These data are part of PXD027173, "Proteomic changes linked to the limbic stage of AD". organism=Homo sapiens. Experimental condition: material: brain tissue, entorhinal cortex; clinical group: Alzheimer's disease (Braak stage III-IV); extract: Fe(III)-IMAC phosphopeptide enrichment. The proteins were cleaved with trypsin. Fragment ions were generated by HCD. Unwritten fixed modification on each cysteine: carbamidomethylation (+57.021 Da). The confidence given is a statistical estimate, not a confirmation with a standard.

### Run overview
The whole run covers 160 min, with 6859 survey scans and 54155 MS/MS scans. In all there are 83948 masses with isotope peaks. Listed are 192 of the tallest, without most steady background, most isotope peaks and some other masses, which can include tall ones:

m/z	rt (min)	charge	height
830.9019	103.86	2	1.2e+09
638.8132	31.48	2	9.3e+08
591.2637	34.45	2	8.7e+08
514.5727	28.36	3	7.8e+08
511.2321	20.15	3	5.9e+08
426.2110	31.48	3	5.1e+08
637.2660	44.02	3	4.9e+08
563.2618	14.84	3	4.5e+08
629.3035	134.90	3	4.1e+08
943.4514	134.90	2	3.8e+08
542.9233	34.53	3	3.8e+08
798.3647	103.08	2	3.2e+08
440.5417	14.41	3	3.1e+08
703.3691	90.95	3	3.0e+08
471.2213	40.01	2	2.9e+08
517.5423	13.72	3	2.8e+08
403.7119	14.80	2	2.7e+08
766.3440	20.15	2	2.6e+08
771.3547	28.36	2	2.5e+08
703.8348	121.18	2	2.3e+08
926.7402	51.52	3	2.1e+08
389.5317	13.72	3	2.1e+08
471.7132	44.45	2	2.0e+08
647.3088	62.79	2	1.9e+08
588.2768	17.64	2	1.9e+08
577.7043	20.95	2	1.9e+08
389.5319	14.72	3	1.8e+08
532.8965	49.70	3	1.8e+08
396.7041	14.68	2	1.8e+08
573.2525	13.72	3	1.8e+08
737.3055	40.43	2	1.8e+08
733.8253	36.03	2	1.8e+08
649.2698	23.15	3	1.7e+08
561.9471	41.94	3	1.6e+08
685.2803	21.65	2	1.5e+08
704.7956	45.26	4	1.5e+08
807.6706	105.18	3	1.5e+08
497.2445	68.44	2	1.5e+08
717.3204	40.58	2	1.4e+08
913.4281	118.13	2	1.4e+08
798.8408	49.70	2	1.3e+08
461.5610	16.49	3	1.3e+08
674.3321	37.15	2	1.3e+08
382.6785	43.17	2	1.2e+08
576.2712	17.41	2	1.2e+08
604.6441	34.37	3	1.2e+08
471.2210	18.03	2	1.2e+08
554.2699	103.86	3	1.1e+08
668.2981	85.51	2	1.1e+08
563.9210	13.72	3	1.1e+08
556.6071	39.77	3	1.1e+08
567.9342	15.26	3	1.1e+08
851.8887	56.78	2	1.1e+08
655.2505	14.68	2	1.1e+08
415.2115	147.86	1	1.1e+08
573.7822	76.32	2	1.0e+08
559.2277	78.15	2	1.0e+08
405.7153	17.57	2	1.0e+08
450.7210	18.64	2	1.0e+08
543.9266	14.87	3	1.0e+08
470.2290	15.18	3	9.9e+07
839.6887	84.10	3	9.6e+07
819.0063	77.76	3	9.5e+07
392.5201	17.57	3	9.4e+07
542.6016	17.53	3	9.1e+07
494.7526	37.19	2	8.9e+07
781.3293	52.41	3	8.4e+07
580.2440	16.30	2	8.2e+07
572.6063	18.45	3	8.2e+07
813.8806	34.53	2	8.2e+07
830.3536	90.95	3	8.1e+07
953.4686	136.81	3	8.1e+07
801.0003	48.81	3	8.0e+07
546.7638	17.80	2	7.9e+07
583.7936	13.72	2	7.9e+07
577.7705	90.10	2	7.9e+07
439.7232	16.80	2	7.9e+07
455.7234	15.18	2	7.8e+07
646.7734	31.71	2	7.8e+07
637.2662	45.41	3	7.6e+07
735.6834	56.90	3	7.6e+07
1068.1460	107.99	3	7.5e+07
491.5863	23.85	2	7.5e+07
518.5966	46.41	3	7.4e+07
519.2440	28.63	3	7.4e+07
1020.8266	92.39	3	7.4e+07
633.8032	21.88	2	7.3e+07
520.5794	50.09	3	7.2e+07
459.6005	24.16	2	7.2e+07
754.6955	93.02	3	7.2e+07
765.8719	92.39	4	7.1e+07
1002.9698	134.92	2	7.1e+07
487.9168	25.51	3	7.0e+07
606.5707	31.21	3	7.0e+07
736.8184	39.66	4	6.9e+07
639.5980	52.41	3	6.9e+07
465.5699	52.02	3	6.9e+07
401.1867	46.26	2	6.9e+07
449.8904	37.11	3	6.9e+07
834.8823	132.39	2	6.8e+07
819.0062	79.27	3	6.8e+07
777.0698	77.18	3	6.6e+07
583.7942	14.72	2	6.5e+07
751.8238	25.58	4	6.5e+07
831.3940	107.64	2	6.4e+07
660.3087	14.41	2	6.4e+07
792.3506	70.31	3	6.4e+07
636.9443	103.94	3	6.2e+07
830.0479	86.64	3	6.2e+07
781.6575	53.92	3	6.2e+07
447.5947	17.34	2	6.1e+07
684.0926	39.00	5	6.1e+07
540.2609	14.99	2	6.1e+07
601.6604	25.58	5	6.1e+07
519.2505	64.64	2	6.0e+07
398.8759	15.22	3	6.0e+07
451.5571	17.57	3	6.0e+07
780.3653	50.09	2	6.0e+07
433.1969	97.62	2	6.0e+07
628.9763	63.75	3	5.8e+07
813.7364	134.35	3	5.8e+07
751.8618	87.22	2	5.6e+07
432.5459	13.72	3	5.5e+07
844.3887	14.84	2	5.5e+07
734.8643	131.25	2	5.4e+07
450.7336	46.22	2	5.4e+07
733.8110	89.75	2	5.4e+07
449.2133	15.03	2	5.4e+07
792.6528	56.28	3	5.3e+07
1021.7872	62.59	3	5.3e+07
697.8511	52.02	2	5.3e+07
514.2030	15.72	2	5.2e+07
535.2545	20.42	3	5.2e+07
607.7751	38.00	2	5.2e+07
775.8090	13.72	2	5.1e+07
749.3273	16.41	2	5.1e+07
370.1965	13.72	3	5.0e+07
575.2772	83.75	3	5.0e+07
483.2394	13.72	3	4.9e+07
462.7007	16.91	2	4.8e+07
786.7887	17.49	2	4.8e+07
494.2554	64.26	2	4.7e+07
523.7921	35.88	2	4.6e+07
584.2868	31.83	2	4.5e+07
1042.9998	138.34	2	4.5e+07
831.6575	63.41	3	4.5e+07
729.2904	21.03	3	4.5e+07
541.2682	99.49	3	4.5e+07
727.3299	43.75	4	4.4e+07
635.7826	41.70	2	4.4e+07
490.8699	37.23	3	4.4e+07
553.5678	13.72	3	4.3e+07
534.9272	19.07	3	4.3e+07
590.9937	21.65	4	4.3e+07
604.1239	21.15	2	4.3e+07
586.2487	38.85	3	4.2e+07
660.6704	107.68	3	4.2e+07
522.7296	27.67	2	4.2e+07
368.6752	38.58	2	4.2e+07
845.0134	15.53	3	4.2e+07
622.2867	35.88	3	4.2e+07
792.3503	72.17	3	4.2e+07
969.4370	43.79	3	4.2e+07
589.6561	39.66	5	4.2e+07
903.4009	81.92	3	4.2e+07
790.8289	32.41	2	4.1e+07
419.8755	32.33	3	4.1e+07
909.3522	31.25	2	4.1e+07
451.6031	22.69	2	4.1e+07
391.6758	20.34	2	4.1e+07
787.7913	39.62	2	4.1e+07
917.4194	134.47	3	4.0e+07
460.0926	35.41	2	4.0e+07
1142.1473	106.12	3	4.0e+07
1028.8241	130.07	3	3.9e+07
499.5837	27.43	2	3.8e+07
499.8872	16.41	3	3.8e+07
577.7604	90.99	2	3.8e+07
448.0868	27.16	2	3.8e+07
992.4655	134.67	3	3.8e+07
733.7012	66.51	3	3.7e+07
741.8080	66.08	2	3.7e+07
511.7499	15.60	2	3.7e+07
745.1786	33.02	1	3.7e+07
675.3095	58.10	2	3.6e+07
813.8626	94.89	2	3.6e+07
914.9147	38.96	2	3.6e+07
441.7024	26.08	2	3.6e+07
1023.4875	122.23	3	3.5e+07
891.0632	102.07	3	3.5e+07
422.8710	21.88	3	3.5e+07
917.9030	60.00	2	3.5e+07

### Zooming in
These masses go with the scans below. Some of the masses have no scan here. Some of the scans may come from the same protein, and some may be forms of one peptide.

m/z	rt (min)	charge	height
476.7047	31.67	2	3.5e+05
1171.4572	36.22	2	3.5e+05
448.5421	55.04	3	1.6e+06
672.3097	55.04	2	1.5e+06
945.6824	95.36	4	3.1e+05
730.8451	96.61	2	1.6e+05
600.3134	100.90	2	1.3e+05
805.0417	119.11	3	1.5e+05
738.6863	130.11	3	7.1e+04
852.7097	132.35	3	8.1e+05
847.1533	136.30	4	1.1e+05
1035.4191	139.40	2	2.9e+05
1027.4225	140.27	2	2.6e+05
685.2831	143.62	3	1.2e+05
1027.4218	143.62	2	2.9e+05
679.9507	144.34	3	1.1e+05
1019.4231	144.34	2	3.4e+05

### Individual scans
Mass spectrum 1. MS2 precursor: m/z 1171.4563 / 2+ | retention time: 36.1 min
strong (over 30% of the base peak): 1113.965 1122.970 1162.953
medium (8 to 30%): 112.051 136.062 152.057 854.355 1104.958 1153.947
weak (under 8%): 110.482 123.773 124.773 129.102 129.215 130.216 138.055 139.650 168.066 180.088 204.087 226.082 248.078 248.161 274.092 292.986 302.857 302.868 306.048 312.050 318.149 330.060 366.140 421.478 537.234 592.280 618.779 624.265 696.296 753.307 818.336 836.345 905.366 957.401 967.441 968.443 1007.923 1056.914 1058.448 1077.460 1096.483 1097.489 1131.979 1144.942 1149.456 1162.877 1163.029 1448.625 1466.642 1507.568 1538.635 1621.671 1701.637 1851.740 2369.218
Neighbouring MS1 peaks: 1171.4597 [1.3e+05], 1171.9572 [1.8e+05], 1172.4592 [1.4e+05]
Possible sequences:
* ETTCSKES[Phospho]NEELTESCETK [80%]
* ETTCS[Phospho]KESNEELTESCETK [10%]
Explained peaks for the first candidate: {"129.102": "y1-18", "248.161": "y2", "537.234": "y4", "624.265": "y5", "753.307": "y6", "818.336": "b7-18", "836.345": "b7", "854.355": "y7", "905.366": "b8-98", "967.441": "y8", "968.443": "y8 iso1", "1096.483": "y9", "1097.489": "y9 iso1", "1162.953": "precursor-17^2"}

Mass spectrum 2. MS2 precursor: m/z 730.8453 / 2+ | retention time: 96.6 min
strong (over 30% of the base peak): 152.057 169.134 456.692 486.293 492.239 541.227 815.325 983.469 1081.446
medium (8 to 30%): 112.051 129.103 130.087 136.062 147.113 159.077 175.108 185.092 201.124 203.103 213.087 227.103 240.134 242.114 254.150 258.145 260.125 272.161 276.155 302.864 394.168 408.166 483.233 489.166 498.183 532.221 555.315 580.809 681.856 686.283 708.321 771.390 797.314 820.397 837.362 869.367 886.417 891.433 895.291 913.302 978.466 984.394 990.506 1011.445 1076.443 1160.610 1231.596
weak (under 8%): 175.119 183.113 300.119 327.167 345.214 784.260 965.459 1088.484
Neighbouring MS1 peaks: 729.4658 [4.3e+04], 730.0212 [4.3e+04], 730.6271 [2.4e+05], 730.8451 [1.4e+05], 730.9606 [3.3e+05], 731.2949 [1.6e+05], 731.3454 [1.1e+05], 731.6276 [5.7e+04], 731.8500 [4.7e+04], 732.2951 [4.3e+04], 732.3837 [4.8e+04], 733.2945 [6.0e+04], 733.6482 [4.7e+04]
Possible sequences:
* TTGIVET[Phospho]HFTFK [80%]
* TTGIVETHFT[Phospho]FK [10%]
Explained peaks for the first candidate: {"129.103": "y1-18", "130.087": "y1-17", "147.113": "y1", "175.108": "a2", "185.092": "b2-18", "203.103": "b2", "242.114": "b3-18", "260.125": "b3", "580.809": "y10-98^2", "681.856": "precursor-98^2", "891.433": "y7-98", "990.506": "y8-98", "1088.484": "y8", "1160.610": "y10-98"}

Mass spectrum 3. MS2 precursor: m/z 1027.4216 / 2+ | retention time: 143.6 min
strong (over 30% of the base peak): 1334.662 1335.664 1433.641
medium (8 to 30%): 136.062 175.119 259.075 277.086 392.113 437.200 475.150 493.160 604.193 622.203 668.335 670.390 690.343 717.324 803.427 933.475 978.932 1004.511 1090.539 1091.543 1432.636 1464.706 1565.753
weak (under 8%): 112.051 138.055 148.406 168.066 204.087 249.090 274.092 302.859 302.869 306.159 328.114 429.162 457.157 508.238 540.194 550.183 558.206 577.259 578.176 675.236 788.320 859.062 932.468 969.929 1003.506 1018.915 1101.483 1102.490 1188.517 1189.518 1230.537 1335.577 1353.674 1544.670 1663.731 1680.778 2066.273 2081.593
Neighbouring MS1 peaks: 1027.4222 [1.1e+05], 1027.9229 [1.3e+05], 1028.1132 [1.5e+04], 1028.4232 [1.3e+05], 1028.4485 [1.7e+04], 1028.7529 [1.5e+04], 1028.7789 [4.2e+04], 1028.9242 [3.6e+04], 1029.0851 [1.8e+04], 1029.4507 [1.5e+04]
Possible sequences:
* M[Oxidation]EDTEPFSAELLS[Phospho]AMMR [99%]
Explained peaks: {"175.119": "y1", "249.090": "a2", "259.075": "b2-18", "277.086": "b2", "306.159": "y2", "328.114": "b3-64", "392.113": "b3", "429.162": "b4-64", "437.200": "y3", "475.150": "b4-18", "493.160": "b4", "508.238": "y4", "558.206": "b5-64", "577.259": "y5-98", "604.193": "b5-18", "622.203": "b5", "675.236": "y5", "690.343": "y6-98", "788.320": "y6", "803.427": "y7-98", "932.468": "y8-98", "933.475": "y8-98 iso1", "1003.506": "y9-98", "1004.511": "y9-98 iso1", "1018.915": "precursor-17^2", "1090.539": "y10-98", "1101.483": "y9", "1188.517": "y10", "1334.662": "y12-98", "1335.577": "y11", "1432.636": "y12"}

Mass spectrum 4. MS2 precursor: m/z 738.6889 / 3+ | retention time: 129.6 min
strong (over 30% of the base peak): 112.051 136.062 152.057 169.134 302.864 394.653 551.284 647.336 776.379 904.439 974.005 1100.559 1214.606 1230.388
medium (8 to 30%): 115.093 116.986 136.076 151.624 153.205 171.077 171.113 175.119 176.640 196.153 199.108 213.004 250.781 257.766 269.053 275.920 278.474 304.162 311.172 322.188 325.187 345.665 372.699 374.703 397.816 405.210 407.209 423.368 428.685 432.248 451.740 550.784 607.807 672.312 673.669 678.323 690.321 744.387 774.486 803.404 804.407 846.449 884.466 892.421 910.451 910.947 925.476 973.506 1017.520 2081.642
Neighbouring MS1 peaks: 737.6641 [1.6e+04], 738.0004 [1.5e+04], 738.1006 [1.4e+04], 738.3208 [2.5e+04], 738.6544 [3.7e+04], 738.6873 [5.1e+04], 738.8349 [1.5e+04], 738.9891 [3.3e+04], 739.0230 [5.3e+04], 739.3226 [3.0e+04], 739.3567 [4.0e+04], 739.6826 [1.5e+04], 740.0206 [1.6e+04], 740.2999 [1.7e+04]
Possible sequences:
* S[Phospho]TPPPNNLVNPVQELETER [55%]
* ST[Phospho]PPPNNLVNPVQELETER [45%]
Explained peaks for the first candidate: {"171.077": "b2-98", "175.119": "y1", "269.053": "b2", "304.162": "y2", "311.172": "int(VNP)", "325.187": "int(PVQ)", "405.210": "y3", "550.784": "y9^2", "551.284": "y9^2 iso1", "607.807": "y10^2", "647.336": "y5", "690.321": "b7-98", "776.379": "y6", "803.404": "b8-98", "904.439": "y7", "973.506": "y17^2", "1100.559": "y9", "1214.606": "y10"}

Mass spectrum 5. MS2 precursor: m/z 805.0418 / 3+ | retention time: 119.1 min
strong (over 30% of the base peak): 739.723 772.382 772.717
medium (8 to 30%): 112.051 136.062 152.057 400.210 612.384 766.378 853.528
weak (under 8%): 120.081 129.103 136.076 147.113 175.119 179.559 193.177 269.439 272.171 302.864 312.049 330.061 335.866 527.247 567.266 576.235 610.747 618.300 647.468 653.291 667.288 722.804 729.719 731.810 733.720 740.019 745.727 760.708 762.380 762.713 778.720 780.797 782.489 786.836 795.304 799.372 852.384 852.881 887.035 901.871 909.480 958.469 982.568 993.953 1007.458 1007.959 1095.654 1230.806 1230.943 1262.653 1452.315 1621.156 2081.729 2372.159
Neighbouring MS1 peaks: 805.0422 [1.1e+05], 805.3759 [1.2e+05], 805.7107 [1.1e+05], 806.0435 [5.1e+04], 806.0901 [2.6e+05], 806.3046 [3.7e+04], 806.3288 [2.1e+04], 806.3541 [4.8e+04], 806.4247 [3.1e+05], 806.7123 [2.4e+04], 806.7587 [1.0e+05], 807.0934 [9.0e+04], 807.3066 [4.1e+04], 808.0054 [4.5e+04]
Possible sequences:
* GWRPSS[Phospho]REDS[Phospho]LEAGLPLQVR [50%]
* GWRPS[Phospho]SREDS[Phospho]LEAGLPLQVR [35%]
Explained peaks for the first candidate: {"175.119": "y1", "400.210": "b3", "527.247": "b9-98^2", "567.266": "b5-17", "576.235": "b9^2", "610.747": "b10-98^2", "612.384": "y5", "667.288": "b11-98^2", "731.810": "b12-98^2", "772.382": "precursor-98^3", "772.717": "precursor-98^3 iso1", "780.797": "b12^2", "782.489": "y7", "799.372": "precursor-17^3", "852.384": "b15-98^2", "852.881": "b15-98^2 iso1", "853.528": "y8", "958.469": "y17-98^2", "982.568": "y9", "1007.458": "y17^2", "1007.959": "y17^2 iso1", "1095.654": "y10", "1262.653": "y11"}

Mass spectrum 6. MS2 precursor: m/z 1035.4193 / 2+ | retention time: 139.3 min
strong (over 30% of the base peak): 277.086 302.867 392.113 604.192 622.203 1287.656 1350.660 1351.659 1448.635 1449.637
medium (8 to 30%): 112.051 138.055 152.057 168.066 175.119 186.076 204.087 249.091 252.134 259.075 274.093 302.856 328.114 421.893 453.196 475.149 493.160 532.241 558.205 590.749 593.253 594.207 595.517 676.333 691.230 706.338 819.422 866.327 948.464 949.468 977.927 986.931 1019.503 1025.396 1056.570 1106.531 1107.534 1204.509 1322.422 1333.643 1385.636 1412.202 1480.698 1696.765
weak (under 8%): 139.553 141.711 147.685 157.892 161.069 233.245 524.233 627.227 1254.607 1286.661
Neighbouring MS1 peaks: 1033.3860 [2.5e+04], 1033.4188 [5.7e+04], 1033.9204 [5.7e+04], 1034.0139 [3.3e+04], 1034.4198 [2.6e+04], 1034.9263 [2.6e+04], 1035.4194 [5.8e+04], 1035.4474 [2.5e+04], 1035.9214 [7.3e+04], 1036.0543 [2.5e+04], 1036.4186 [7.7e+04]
Compared with scan 3, this peptide measures about 16.00 Da heavier. Recurring here: scan 3's b2, b3, b4, b5 and y1. Shifted by that mass: scan 3's y3 to 453.196, y4 to 524.233, y5 to 691.230, y10 to 1204.509, y12 to 1448.635.
Possible sequences:
* M[Oxidation]EDTEPFSAELLS[Phospho]AMM[Oxidation]R [55%]
* M[Oxidation]EDTEPFSAELLS[Phospho]AM[Oxidation]MR [40%]
Explained peaks for the first candidate: {"175.119": "y1", "249.091": "a2", "259.075": "b2-18", "277.086": "b2", "328.114": "b3-64", "392.113": "b3", "453.196": "y3", "475.149": "b4-18", "493.160": "b4", "524.233": "y4", "532.241": "int(PFSAE)", "558.205": "b5-64", "593.253": "y5-98", "594.207": "a5", "604.192": "b5-18", "622.203": "b5", "691.230": "y5", "706.338": "y6-98", "819.422": "y7-98", "866.327": "b7", "948.464": "y8-98", "949.468": "y8-98 iso1", "1019.503": "y9-98", "1106.531": "y10-98", "1204.509": "y10", "1350.660": "y12-98", "1448.635": "y12"}

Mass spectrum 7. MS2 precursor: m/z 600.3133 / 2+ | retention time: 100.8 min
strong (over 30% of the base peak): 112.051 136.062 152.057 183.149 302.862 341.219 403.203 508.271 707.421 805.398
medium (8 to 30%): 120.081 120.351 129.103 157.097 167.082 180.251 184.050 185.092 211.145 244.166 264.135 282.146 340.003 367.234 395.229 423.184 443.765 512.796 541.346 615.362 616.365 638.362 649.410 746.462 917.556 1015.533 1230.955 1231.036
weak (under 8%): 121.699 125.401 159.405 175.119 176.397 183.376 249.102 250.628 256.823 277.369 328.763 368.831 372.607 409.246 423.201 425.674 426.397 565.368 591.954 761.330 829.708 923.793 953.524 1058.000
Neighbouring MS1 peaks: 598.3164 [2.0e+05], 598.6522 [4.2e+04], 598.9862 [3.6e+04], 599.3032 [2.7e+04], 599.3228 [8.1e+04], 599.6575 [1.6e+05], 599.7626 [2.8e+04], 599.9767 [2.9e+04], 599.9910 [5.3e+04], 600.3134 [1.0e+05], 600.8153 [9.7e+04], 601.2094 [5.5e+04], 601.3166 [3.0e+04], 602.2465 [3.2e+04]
Possible sequences:
* PSPIPS[Phospho]PVLGR [99%]
Explained peaks: {"157.097": "a2", "167.082": "b2-18", "175.119": "y1", "185.092": "b2", "264.135": "b3-18", "282.146": "b3", "367.234": "a4", "395.229": "b4", "403.203": "y7^2", "508.271": "y9^2", "541.346": "y5", "707.421": "y7-98", "805.398": "y7", "917.556": "y9-98", "1015.533": "y9"}

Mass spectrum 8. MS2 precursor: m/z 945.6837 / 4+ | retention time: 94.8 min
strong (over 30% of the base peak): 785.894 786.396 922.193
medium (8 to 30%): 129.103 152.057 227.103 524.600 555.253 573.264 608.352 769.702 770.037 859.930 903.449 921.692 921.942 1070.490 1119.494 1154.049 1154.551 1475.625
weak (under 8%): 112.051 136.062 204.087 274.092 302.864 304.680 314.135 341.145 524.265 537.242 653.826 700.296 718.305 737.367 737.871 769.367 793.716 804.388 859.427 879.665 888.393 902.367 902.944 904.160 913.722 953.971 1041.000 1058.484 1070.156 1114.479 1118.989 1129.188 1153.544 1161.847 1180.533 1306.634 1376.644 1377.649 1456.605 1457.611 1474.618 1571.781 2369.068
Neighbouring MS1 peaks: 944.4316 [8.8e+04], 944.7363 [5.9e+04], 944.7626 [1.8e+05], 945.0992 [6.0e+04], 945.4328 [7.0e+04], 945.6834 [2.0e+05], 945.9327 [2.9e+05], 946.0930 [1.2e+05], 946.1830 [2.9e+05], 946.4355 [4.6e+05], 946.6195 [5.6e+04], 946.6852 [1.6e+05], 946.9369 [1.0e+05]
Possible sequences:
* AGQGTSAPPEAS[Phospho]PTAAPESSTSFPPAPTSGMSHPPPAAR [55%]
* AGQGTSAPPEASPT[Phospho]AAPESSTSFPPAPTSGMSHPPPAAR [5%]
Explained peaks for the first candidate: {"304.680": "y6^2", "314.135": "int(PES)", "524.265": "y16^3", "555.253": "b7-18", "573.264": "b7", "608.352": "y6", "737.367": "y15^2", "737.871": "y15^2 iso1", "769.367": "y23^3", "785.894": "y16^2", "786.396": "y16^2 iso1", "859.427": "y17^2", "859.930": "y17^2 iso1", "902.944": "y18^2", "903.449": "y18^2 iso1", "1153.544": "y23^2", "1154.049": "y23^2 iso1", "1154.551": "y23^2 iso2", "1376.644": "b16-98", "1377.649": "b16-98 iso1", "1456.605": "b16-18", "1457.611": "b16-18 iso1", "1474.618": "b16", "1475.625": "b16 iso1"}

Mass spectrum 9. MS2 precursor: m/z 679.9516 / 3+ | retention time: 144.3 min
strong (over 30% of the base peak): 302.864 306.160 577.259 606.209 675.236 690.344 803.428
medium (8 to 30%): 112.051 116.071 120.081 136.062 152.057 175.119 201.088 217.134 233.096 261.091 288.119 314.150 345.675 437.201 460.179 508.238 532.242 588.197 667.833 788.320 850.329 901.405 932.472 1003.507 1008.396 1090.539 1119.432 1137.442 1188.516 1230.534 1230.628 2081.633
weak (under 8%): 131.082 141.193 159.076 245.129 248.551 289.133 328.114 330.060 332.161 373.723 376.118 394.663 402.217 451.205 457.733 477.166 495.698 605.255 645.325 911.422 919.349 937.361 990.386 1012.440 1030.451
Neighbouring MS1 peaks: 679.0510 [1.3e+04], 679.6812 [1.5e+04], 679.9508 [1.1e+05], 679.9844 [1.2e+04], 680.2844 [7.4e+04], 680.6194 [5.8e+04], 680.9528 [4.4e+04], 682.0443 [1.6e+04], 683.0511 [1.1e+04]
Against scan 3, this peptide measures about 16.00 Da lighter. The peaks in common include scan 3's y1, y2, y3, y4, y5, y6 and y10. Moved by the same mass: scan 3's b2 to 261.091, b3 to 376.118, b4 to 477.166, b5 to 606.209.
Possible sequences:
* MEDTEPFSAELLS[Phospho]AMMR [99%]
Explained peaks: {"120.081": "immonium F", "131.082": "int(SA-28)", "159.076": "int(SA)", "175.119": "y1", "201.088": "int(AE)", "217.134": "int(PF-28)", "233.096": "a2", "245.129": "int(PF)", "261.091": "b2", "288.119": "int(SAE)", "289.133": "y2-17", "306.160": "y2", "314.150": "int(PFS-18)", "332.161": "int(PFS)", "345.675": "y6-98^2", "376.118": "b3", "394.663": "y6^2", "402.217": "y7-98^2", "437.201": "y3", "451.205": "y7^2", "477.166": "b4", "508.238": "y4", "532.242": "int(PFSAE)", "577.259": "y5-98", "588.197": "b5-18", "606.209": "b5", "645.325": "int(PFSAEL)", "667.833": "y12-98^2", "675.236": "y5", "690.344": "y6-98", "788.320": "y6", "803.428": "y7-98", "850.329": "b7", "901.405": "y7", "919.349": "b8-18", "932.472": "y8-98", "937.361": "b8", "990.386": "b9-18", "1003.507": "y9-98", "1008.396": "b9", "1012.440": "y8-18", "1030.451": "y8", "1090.539": "y10-98", "1119.432": "b10-18", "1137.442": "b10", "1188.516": "y10"}

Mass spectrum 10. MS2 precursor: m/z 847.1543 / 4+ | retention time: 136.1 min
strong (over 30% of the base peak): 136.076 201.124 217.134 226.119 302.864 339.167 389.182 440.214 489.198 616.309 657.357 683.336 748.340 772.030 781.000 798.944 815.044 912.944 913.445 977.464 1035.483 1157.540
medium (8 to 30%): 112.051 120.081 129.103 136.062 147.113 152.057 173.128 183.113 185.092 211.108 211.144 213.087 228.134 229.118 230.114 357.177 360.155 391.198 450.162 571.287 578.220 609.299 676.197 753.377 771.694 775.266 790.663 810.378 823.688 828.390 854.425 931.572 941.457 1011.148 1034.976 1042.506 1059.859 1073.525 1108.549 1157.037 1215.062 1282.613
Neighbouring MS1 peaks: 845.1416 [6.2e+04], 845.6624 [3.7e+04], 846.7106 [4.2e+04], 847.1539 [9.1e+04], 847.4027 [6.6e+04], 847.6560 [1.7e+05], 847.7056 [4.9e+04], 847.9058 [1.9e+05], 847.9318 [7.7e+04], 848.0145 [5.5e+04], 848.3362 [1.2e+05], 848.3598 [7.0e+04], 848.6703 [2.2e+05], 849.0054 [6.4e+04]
Possible sequences:
* EVQTPQYLNPFDEPEAFVTIKDS[Phospho]PPQSTK [80%]
* EVQTPQYLNPFDEPEAFVT[Phospho]IKDSPPQSTK [10%]
Explained peaks for the first candidate: {"120.081": "immonium F", "129.103": "y1-18", "136.076": "immonium Y", "147.113": "y1", "201.124": "a2", "211.108": "b2-18", "229.118": "b2", "339.167": "b3-18", "357.177": "b3", "360.155": "int(PFD)", "389.182": "int(PQY)", "391.198": "int(YLN)", "440.214": "b4-18", "489.198": "int(PFDE)", "616.309": "int(PQYLN)", "657.357": "y6", "683.336": "b6", "771.694": "y20^3", "828.390": "b7-18", "912.944": "y16^2", "913.445": "y16^2 iso1", "977.464": "y17^2", "1034.976": "y18^2", "1035.483": "y18^2 iso1", "1073.525": "b9", "1157.037": "y20^2"}

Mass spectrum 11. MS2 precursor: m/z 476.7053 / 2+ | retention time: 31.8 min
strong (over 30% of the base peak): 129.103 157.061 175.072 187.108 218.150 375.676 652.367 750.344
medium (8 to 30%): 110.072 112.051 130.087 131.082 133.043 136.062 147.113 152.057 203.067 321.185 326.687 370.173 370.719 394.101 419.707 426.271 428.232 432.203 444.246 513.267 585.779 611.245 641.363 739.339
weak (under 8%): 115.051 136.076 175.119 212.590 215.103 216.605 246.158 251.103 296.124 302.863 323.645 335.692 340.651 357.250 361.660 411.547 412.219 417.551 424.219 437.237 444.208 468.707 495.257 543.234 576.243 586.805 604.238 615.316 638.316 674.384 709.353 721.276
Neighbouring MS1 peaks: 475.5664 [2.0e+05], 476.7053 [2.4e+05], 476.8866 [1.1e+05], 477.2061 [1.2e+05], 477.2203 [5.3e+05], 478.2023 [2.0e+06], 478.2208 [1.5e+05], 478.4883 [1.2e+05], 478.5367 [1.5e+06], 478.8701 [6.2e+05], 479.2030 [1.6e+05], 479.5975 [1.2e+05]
Possible sequences:
* SDPES[Phospho]PIK [98%]
Explained peaks: {"129.103": "y1-18", "130.087": "y1-17", "147.113": "y1", "175.072": "a2", "203.067": "b2", "326.687": "y6-98^2", "357.250": "y3", "375.676": "y6^2", "394.101": "int(PES[Phospho])", "426.271": "y4-98", "604.238": "int(PES[Phospho]PI)", "652.367": "y6-98", "750.344": "y6"}

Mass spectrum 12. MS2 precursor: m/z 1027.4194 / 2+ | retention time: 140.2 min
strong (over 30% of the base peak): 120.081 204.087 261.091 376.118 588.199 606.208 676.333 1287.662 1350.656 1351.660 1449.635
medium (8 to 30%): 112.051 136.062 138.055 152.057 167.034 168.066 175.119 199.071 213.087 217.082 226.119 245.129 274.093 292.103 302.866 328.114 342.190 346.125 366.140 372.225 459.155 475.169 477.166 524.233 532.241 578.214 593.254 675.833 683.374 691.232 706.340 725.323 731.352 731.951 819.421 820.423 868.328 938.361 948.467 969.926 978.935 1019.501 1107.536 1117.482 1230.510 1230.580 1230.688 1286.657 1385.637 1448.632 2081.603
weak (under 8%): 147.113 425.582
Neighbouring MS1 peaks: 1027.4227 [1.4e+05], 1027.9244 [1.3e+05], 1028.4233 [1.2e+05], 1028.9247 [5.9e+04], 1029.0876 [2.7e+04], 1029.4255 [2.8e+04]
Against scan 9, the neutral mass is about 15.99 Da heavier. The peaks in common include that scan's b2, b3, b4, b5 and y1. Moved by the same mass: scan 9's y4 to 524.233, y5 to 691.232.
Possible sequences:
* MEDTEPFSAELLS[Phospho]AMM[Oxidation]R [50%]
* MEDTEPFSAELLS[Phospho]AM[Oxidation]MR [50%]
Explained peaks for the first candidate: {"120.081": "immonium F", "175.119": "y1", "261.091": "b2", "328.114": "int(EDT-18)", "346.125": "int(EDT)", "376.118": "b3", "459.155": "b4-18", "475.169": "int(EDTE)", "477.166": "b4", "524.233": "y4", "532.241": "int(PFSAE)", "578.214": "a5", "588.199": "b5-18", "593.254": "y5-98", "606.208": "b5", "675.833": "y12-98^2", "691.232": "y5", "706.340": "y6-98", "819.421": "y7-98", "820.423": "y7-98 iso1", "948.467": "y8-98", "1019.501": "y9-98", "1117.482": "y9", "1350.656": "y12-98", "1448.632": "y12"}

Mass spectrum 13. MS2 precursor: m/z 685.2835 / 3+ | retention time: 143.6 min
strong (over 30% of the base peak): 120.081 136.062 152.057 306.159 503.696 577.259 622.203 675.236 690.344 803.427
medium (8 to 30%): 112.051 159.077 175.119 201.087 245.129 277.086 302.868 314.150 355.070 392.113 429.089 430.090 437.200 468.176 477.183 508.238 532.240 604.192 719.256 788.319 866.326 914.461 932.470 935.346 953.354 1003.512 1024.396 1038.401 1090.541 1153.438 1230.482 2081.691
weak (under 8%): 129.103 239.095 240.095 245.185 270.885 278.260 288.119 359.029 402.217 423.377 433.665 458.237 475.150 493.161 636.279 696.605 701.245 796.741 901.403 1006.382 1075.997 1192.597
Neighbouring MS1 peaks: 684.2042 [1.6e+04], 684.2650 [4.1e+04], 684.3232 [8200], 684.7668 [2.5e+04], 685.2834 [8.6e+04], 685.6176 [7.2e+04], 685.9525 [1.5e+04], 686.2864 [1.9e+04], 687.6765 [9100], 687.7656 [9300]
The same neutral mass as scan 3, at another charge and at about the same time. Recurring here: scan 3's b4, b5, y1, y2, y3, y4, y5 and y6.
Possible sequences:
* M[Oxidation]EDTEPFSAELLS[Phospho]AMMR [99%]
Explained peaks: {"120.081": "immonium F", "159.077": "int(SA)", "175.119": "y1", "201.087": "int(AE)", "245.129": "int(PF)", "277.086": "b2", "288.119": "int(SAE)", "306.159": "y2", "392.113": "b3", "402.217": "y7-98^2", "437.200": "y3", "475.150": "b4-18", "493.161": "b4", "508.238": "y4", "532.240": "int(PFSAE)", "577.259": "y5-98", "604.192": "b5-18", "622.203": "b5", "675.236": "y5", "690.344": "y6-98", "701.245": "b6-18", "719.256": "b6", "788.319": "y6", "803.427": "y7-98", "866.326": "b7", "901.403": "y7", "932.470": "y8-98", "935.346": "b8-18", "953.354": "b8", "1003.512": "y9-98", "1006.382": "b9-18", "1024.396": "b9", "1090.541": "y10-98", "1153.438": "b10"}

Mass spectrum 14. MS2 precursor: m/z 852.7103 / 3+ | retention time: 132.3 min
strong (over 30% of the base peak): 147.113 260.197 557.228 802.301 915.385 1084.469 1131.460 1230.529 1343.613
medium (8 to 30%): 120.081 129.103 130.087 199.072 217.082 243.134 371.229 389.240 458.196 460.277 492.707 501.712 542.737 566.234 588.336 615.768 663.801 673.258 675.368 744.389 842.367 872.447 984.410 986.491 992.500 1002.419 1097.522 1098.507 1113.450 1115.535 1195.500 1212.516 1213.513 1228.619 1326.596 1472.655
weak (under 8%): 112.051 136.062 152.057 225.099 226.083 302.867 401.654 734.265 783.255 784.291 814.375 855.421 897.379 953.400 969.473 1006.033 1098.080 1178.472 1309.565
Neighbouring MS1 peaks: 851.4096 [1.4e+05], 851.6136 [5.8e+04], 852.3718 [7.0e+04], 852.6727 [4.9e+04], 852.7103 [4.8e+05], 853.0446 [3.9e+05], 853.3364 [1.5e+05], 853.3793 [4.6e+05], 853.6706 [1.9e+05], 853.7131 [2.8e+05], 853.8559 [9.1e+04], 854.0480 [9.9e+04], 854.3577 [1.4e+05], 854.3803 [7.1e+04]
Possible sequences:
* HSGFEDELSEVLENQS[Phospho]SQAELK [95%]
Explained peaks: {"120.081": "immonium F", "129.103": "y1-18", "130.087": "y1-17", "147.113": "y1", "199.072": "int(SE-18)", "217.082": "int(SE)", "225.099": "b2", "243.134": "int(EL)", "260.197": "y2", "371.229": "y3-18", "389.240": "y3", "401.654": "b7^2", "458.196": "b8^2", "460.277": "y4", "492.707": "b9-18^2", "501.712": "b9^2", "542.737": "y9^2", "557.228": "b10-18^2", "566.234": "b10^2", "588.336": "y5", "615.768": "b11^2", "663.801": "y11^2", "673.258": "b6", "675.368": "y6", "744.389": "y7-98", "784.291": "b7-18", "802.301": "b7", "842.367": "y7", "872.447": "y8-98", "897.379": "b8-18", "915.385": "b8", "953.400": "y8-17", "984.410": "b9-18", "986.491": "y9-98", "1002.419": "b9", "1084.469": "y9", "1113.450": "b10-18", "1115.535": "y10-98", "1131.460": "b10", "1195.500": "y10-18", "1212.516": "b11-18", "1213.513": "y10", "1228.619": "y11-98", "1230.529": "b11", "1309.565": "y11-17", "1326.596": "y11", "1343.613": "b12", "1472.655": "b13"}

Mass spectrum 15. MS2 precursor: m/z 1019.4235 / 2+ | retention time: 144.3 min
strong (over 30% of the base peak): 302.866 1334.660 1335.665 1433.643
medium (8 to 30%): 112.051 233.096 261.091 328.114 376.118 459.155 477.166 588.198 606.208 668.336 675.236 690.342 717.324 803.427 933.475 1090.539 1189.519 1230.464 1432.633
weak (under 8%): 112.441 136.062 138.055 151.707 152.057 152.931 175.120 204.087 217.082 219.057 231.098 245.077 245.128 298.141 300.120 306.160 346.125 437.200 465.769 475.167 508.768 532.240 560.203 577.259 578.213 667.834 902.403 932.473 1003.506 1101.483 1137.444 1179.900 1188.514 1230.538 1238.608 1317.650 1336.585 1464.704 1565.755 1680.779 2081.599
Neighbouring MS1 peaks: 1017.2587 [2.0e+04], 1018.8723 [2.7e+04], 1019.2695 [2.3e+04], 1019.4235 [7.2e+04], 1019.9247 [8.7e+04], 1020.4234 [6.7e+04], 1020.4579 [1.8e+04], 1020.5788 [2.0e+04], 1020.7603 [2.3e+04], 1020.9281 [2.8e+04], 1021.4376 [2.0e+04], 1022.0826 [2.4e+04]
Same neutral mass as scan 9, in a different charge state and at about the same time. Shared peaks include that scan's b4, b5, b10, y1, y2, y3, y5 and y10.
Possible sequences:
* MEDTEPFSAELLS[Phospho]AMMR [99%]
Explained peaks: {"175.120": "y1", "233.096": "a2", "261.091": "b2", "306.160": "y2", "328.114": "int(EDT-18)", "346.125": "int(EDT)", "376.118": "b3", "437.200": "y3", "459.155": "b4-18", "475.167": "int(EDTE)", "477.166": "b4", "532.240": "int(PFSAE)", "577.259": "y5-98", "578.213": "a5", "588.198": "b5-18", "606.208": "b5", "667.834": "y12-98^2", "675.236": "y5", "690.342": "y6-98", "803.427": "y7-98", "932.473": "y8-98", "1003.506": "y9-98", "1090.539": "y10-98", "1101.483": "y9", "1137.444": "b10", "1188.514": "y10", "1189.519": "y10 iso1", "1334.660": "y12-98", "1432.633": "y12"}

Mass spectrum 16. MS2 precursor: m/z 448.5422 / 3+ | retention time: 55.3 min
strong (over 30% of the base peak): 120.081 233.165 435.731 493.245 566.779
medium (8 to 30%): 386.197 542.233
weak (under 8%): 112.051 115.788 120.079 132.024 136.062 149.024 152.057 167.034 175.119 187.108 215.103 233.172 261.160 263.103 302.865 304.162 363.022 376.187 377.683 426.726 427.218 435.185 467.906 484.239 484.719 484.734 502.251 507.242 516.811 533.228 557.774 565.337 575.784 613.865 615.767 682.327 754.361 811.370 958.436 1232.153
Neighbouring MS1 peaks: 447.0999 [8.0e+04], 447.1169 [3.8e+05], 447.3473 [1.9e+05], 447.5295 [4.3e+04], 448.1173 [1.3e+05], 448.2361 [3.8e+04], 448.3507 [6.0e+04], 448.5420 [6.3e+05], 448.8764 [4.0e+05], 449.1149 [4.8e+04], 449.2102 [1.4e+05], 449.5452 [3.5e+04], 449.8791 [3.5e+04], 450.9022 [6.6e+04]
Possible sequences:
* LFDVGGQRS[Phospho]ER [99%]
Explained peaks: {"120.081": "immonium F", "175.119": "y1", "187.108": "int(DV-28)", "215.103": "int(DV)", "233.165": "a2", "261.160": "b2", "263.103": "int(FD)", "304.162": "y2", "376.187": "b3", "386.197": "y7-98^2", "435.185": "y7^2", "435.731": "y8-98^2", "484.719": "y8^2", "493.245": "y9-98^2", "533.228": "y9-18^2", "542.233": "y9^2", "566.779": "y10-98^2", "615.767": "y10^2"}

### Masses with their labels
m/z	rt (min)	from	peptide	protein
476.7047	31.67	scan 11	SDPES[Phospho]PIK	EHBP1
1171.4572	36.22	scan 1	ETTCSKES[Phospho]NEELTESCETK (site uncertain)	KNG1
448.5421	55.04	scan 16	LFDVGGQRS[Phospho]ER	GNAO1
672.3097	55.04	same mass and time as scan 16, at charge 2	LFDVGGQRS[Phospho]ER	GNAO1
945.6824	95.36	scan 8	AGQGTSAPPEAS[Phospho]PTAAPESSTSFPPAPTSGMSHPPPAAR (uncertain)	RAD23A, if the peptide is right
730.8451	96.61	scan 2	TTGIVET[Phospho]HFTFK (site uncertain)	GNAO1 (or a close relative)
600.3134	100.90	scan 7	PSPIPS[Phospho]PVLGR	EHBP1
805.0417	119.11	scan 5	GWRPSS[Phospho]REDS[Phospho]LEAGLPLQVR (site uncertain)	CHGA
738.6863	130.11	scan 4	S[Phospho]TPPPNNLVNPVQELETER (site uncertain)	EHBP1
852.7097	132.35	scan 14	HSGFEDELSEVLENQS[Phospho]SQAELK	CHGA
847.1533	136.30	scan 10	EVQTPQYLNPFDEPEAFVTIKDS[Phospho]PPQSTK (site uncertain)	EHBP1
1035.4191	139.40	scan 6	M[Oxidation]EDTEPFSAELLS[Phospho]AMM[Oxidation]R (site uncertain)	GNAO1
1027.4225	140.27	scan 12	MEDTEPFSAELLS[Phospho]AMM[Oxidation]R (site uncertain)	GNAO1
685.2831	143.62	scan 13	M[Oxidation]EDTEPFSAELLS[Phospho]AMMR	GNAO1
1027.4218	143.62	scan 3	M[Oxidation]EDTEPFSAELLS[Phospho]AMMR	GNAO1
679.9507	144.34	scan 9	MEDTEPFSAELLS[Phospho]AMMR	GNAO1
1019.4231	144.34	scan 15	MEDTEPFSAELLS[Phospho]AMMR	GNAO1

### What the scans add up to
- Scans 2, 3, 6, 9, 12, 13, 15 and 16: 3 peptides of Guanine nucleotide-binding protein G(o) subunit alpha (GNAO1, P09471). These scans cover residues 114-130, 182-193 and 199-209 of its 354 residues. 1 of the peptides could also come from a close relative.
- Scans 4, 7, 10 and 11: 4 peptides of EH domain-binding protein 1 (EHBP1, Q8NDI1). These scans cover residues 313-341, 377-395, 431-441 and 747-754 of its 1231 residues.
- Scans 5 and 14: 2 peptides of Chromogranin-A (CHGA, P10645). These scans cover residues 97-118 and 393-412 of its 457 residues.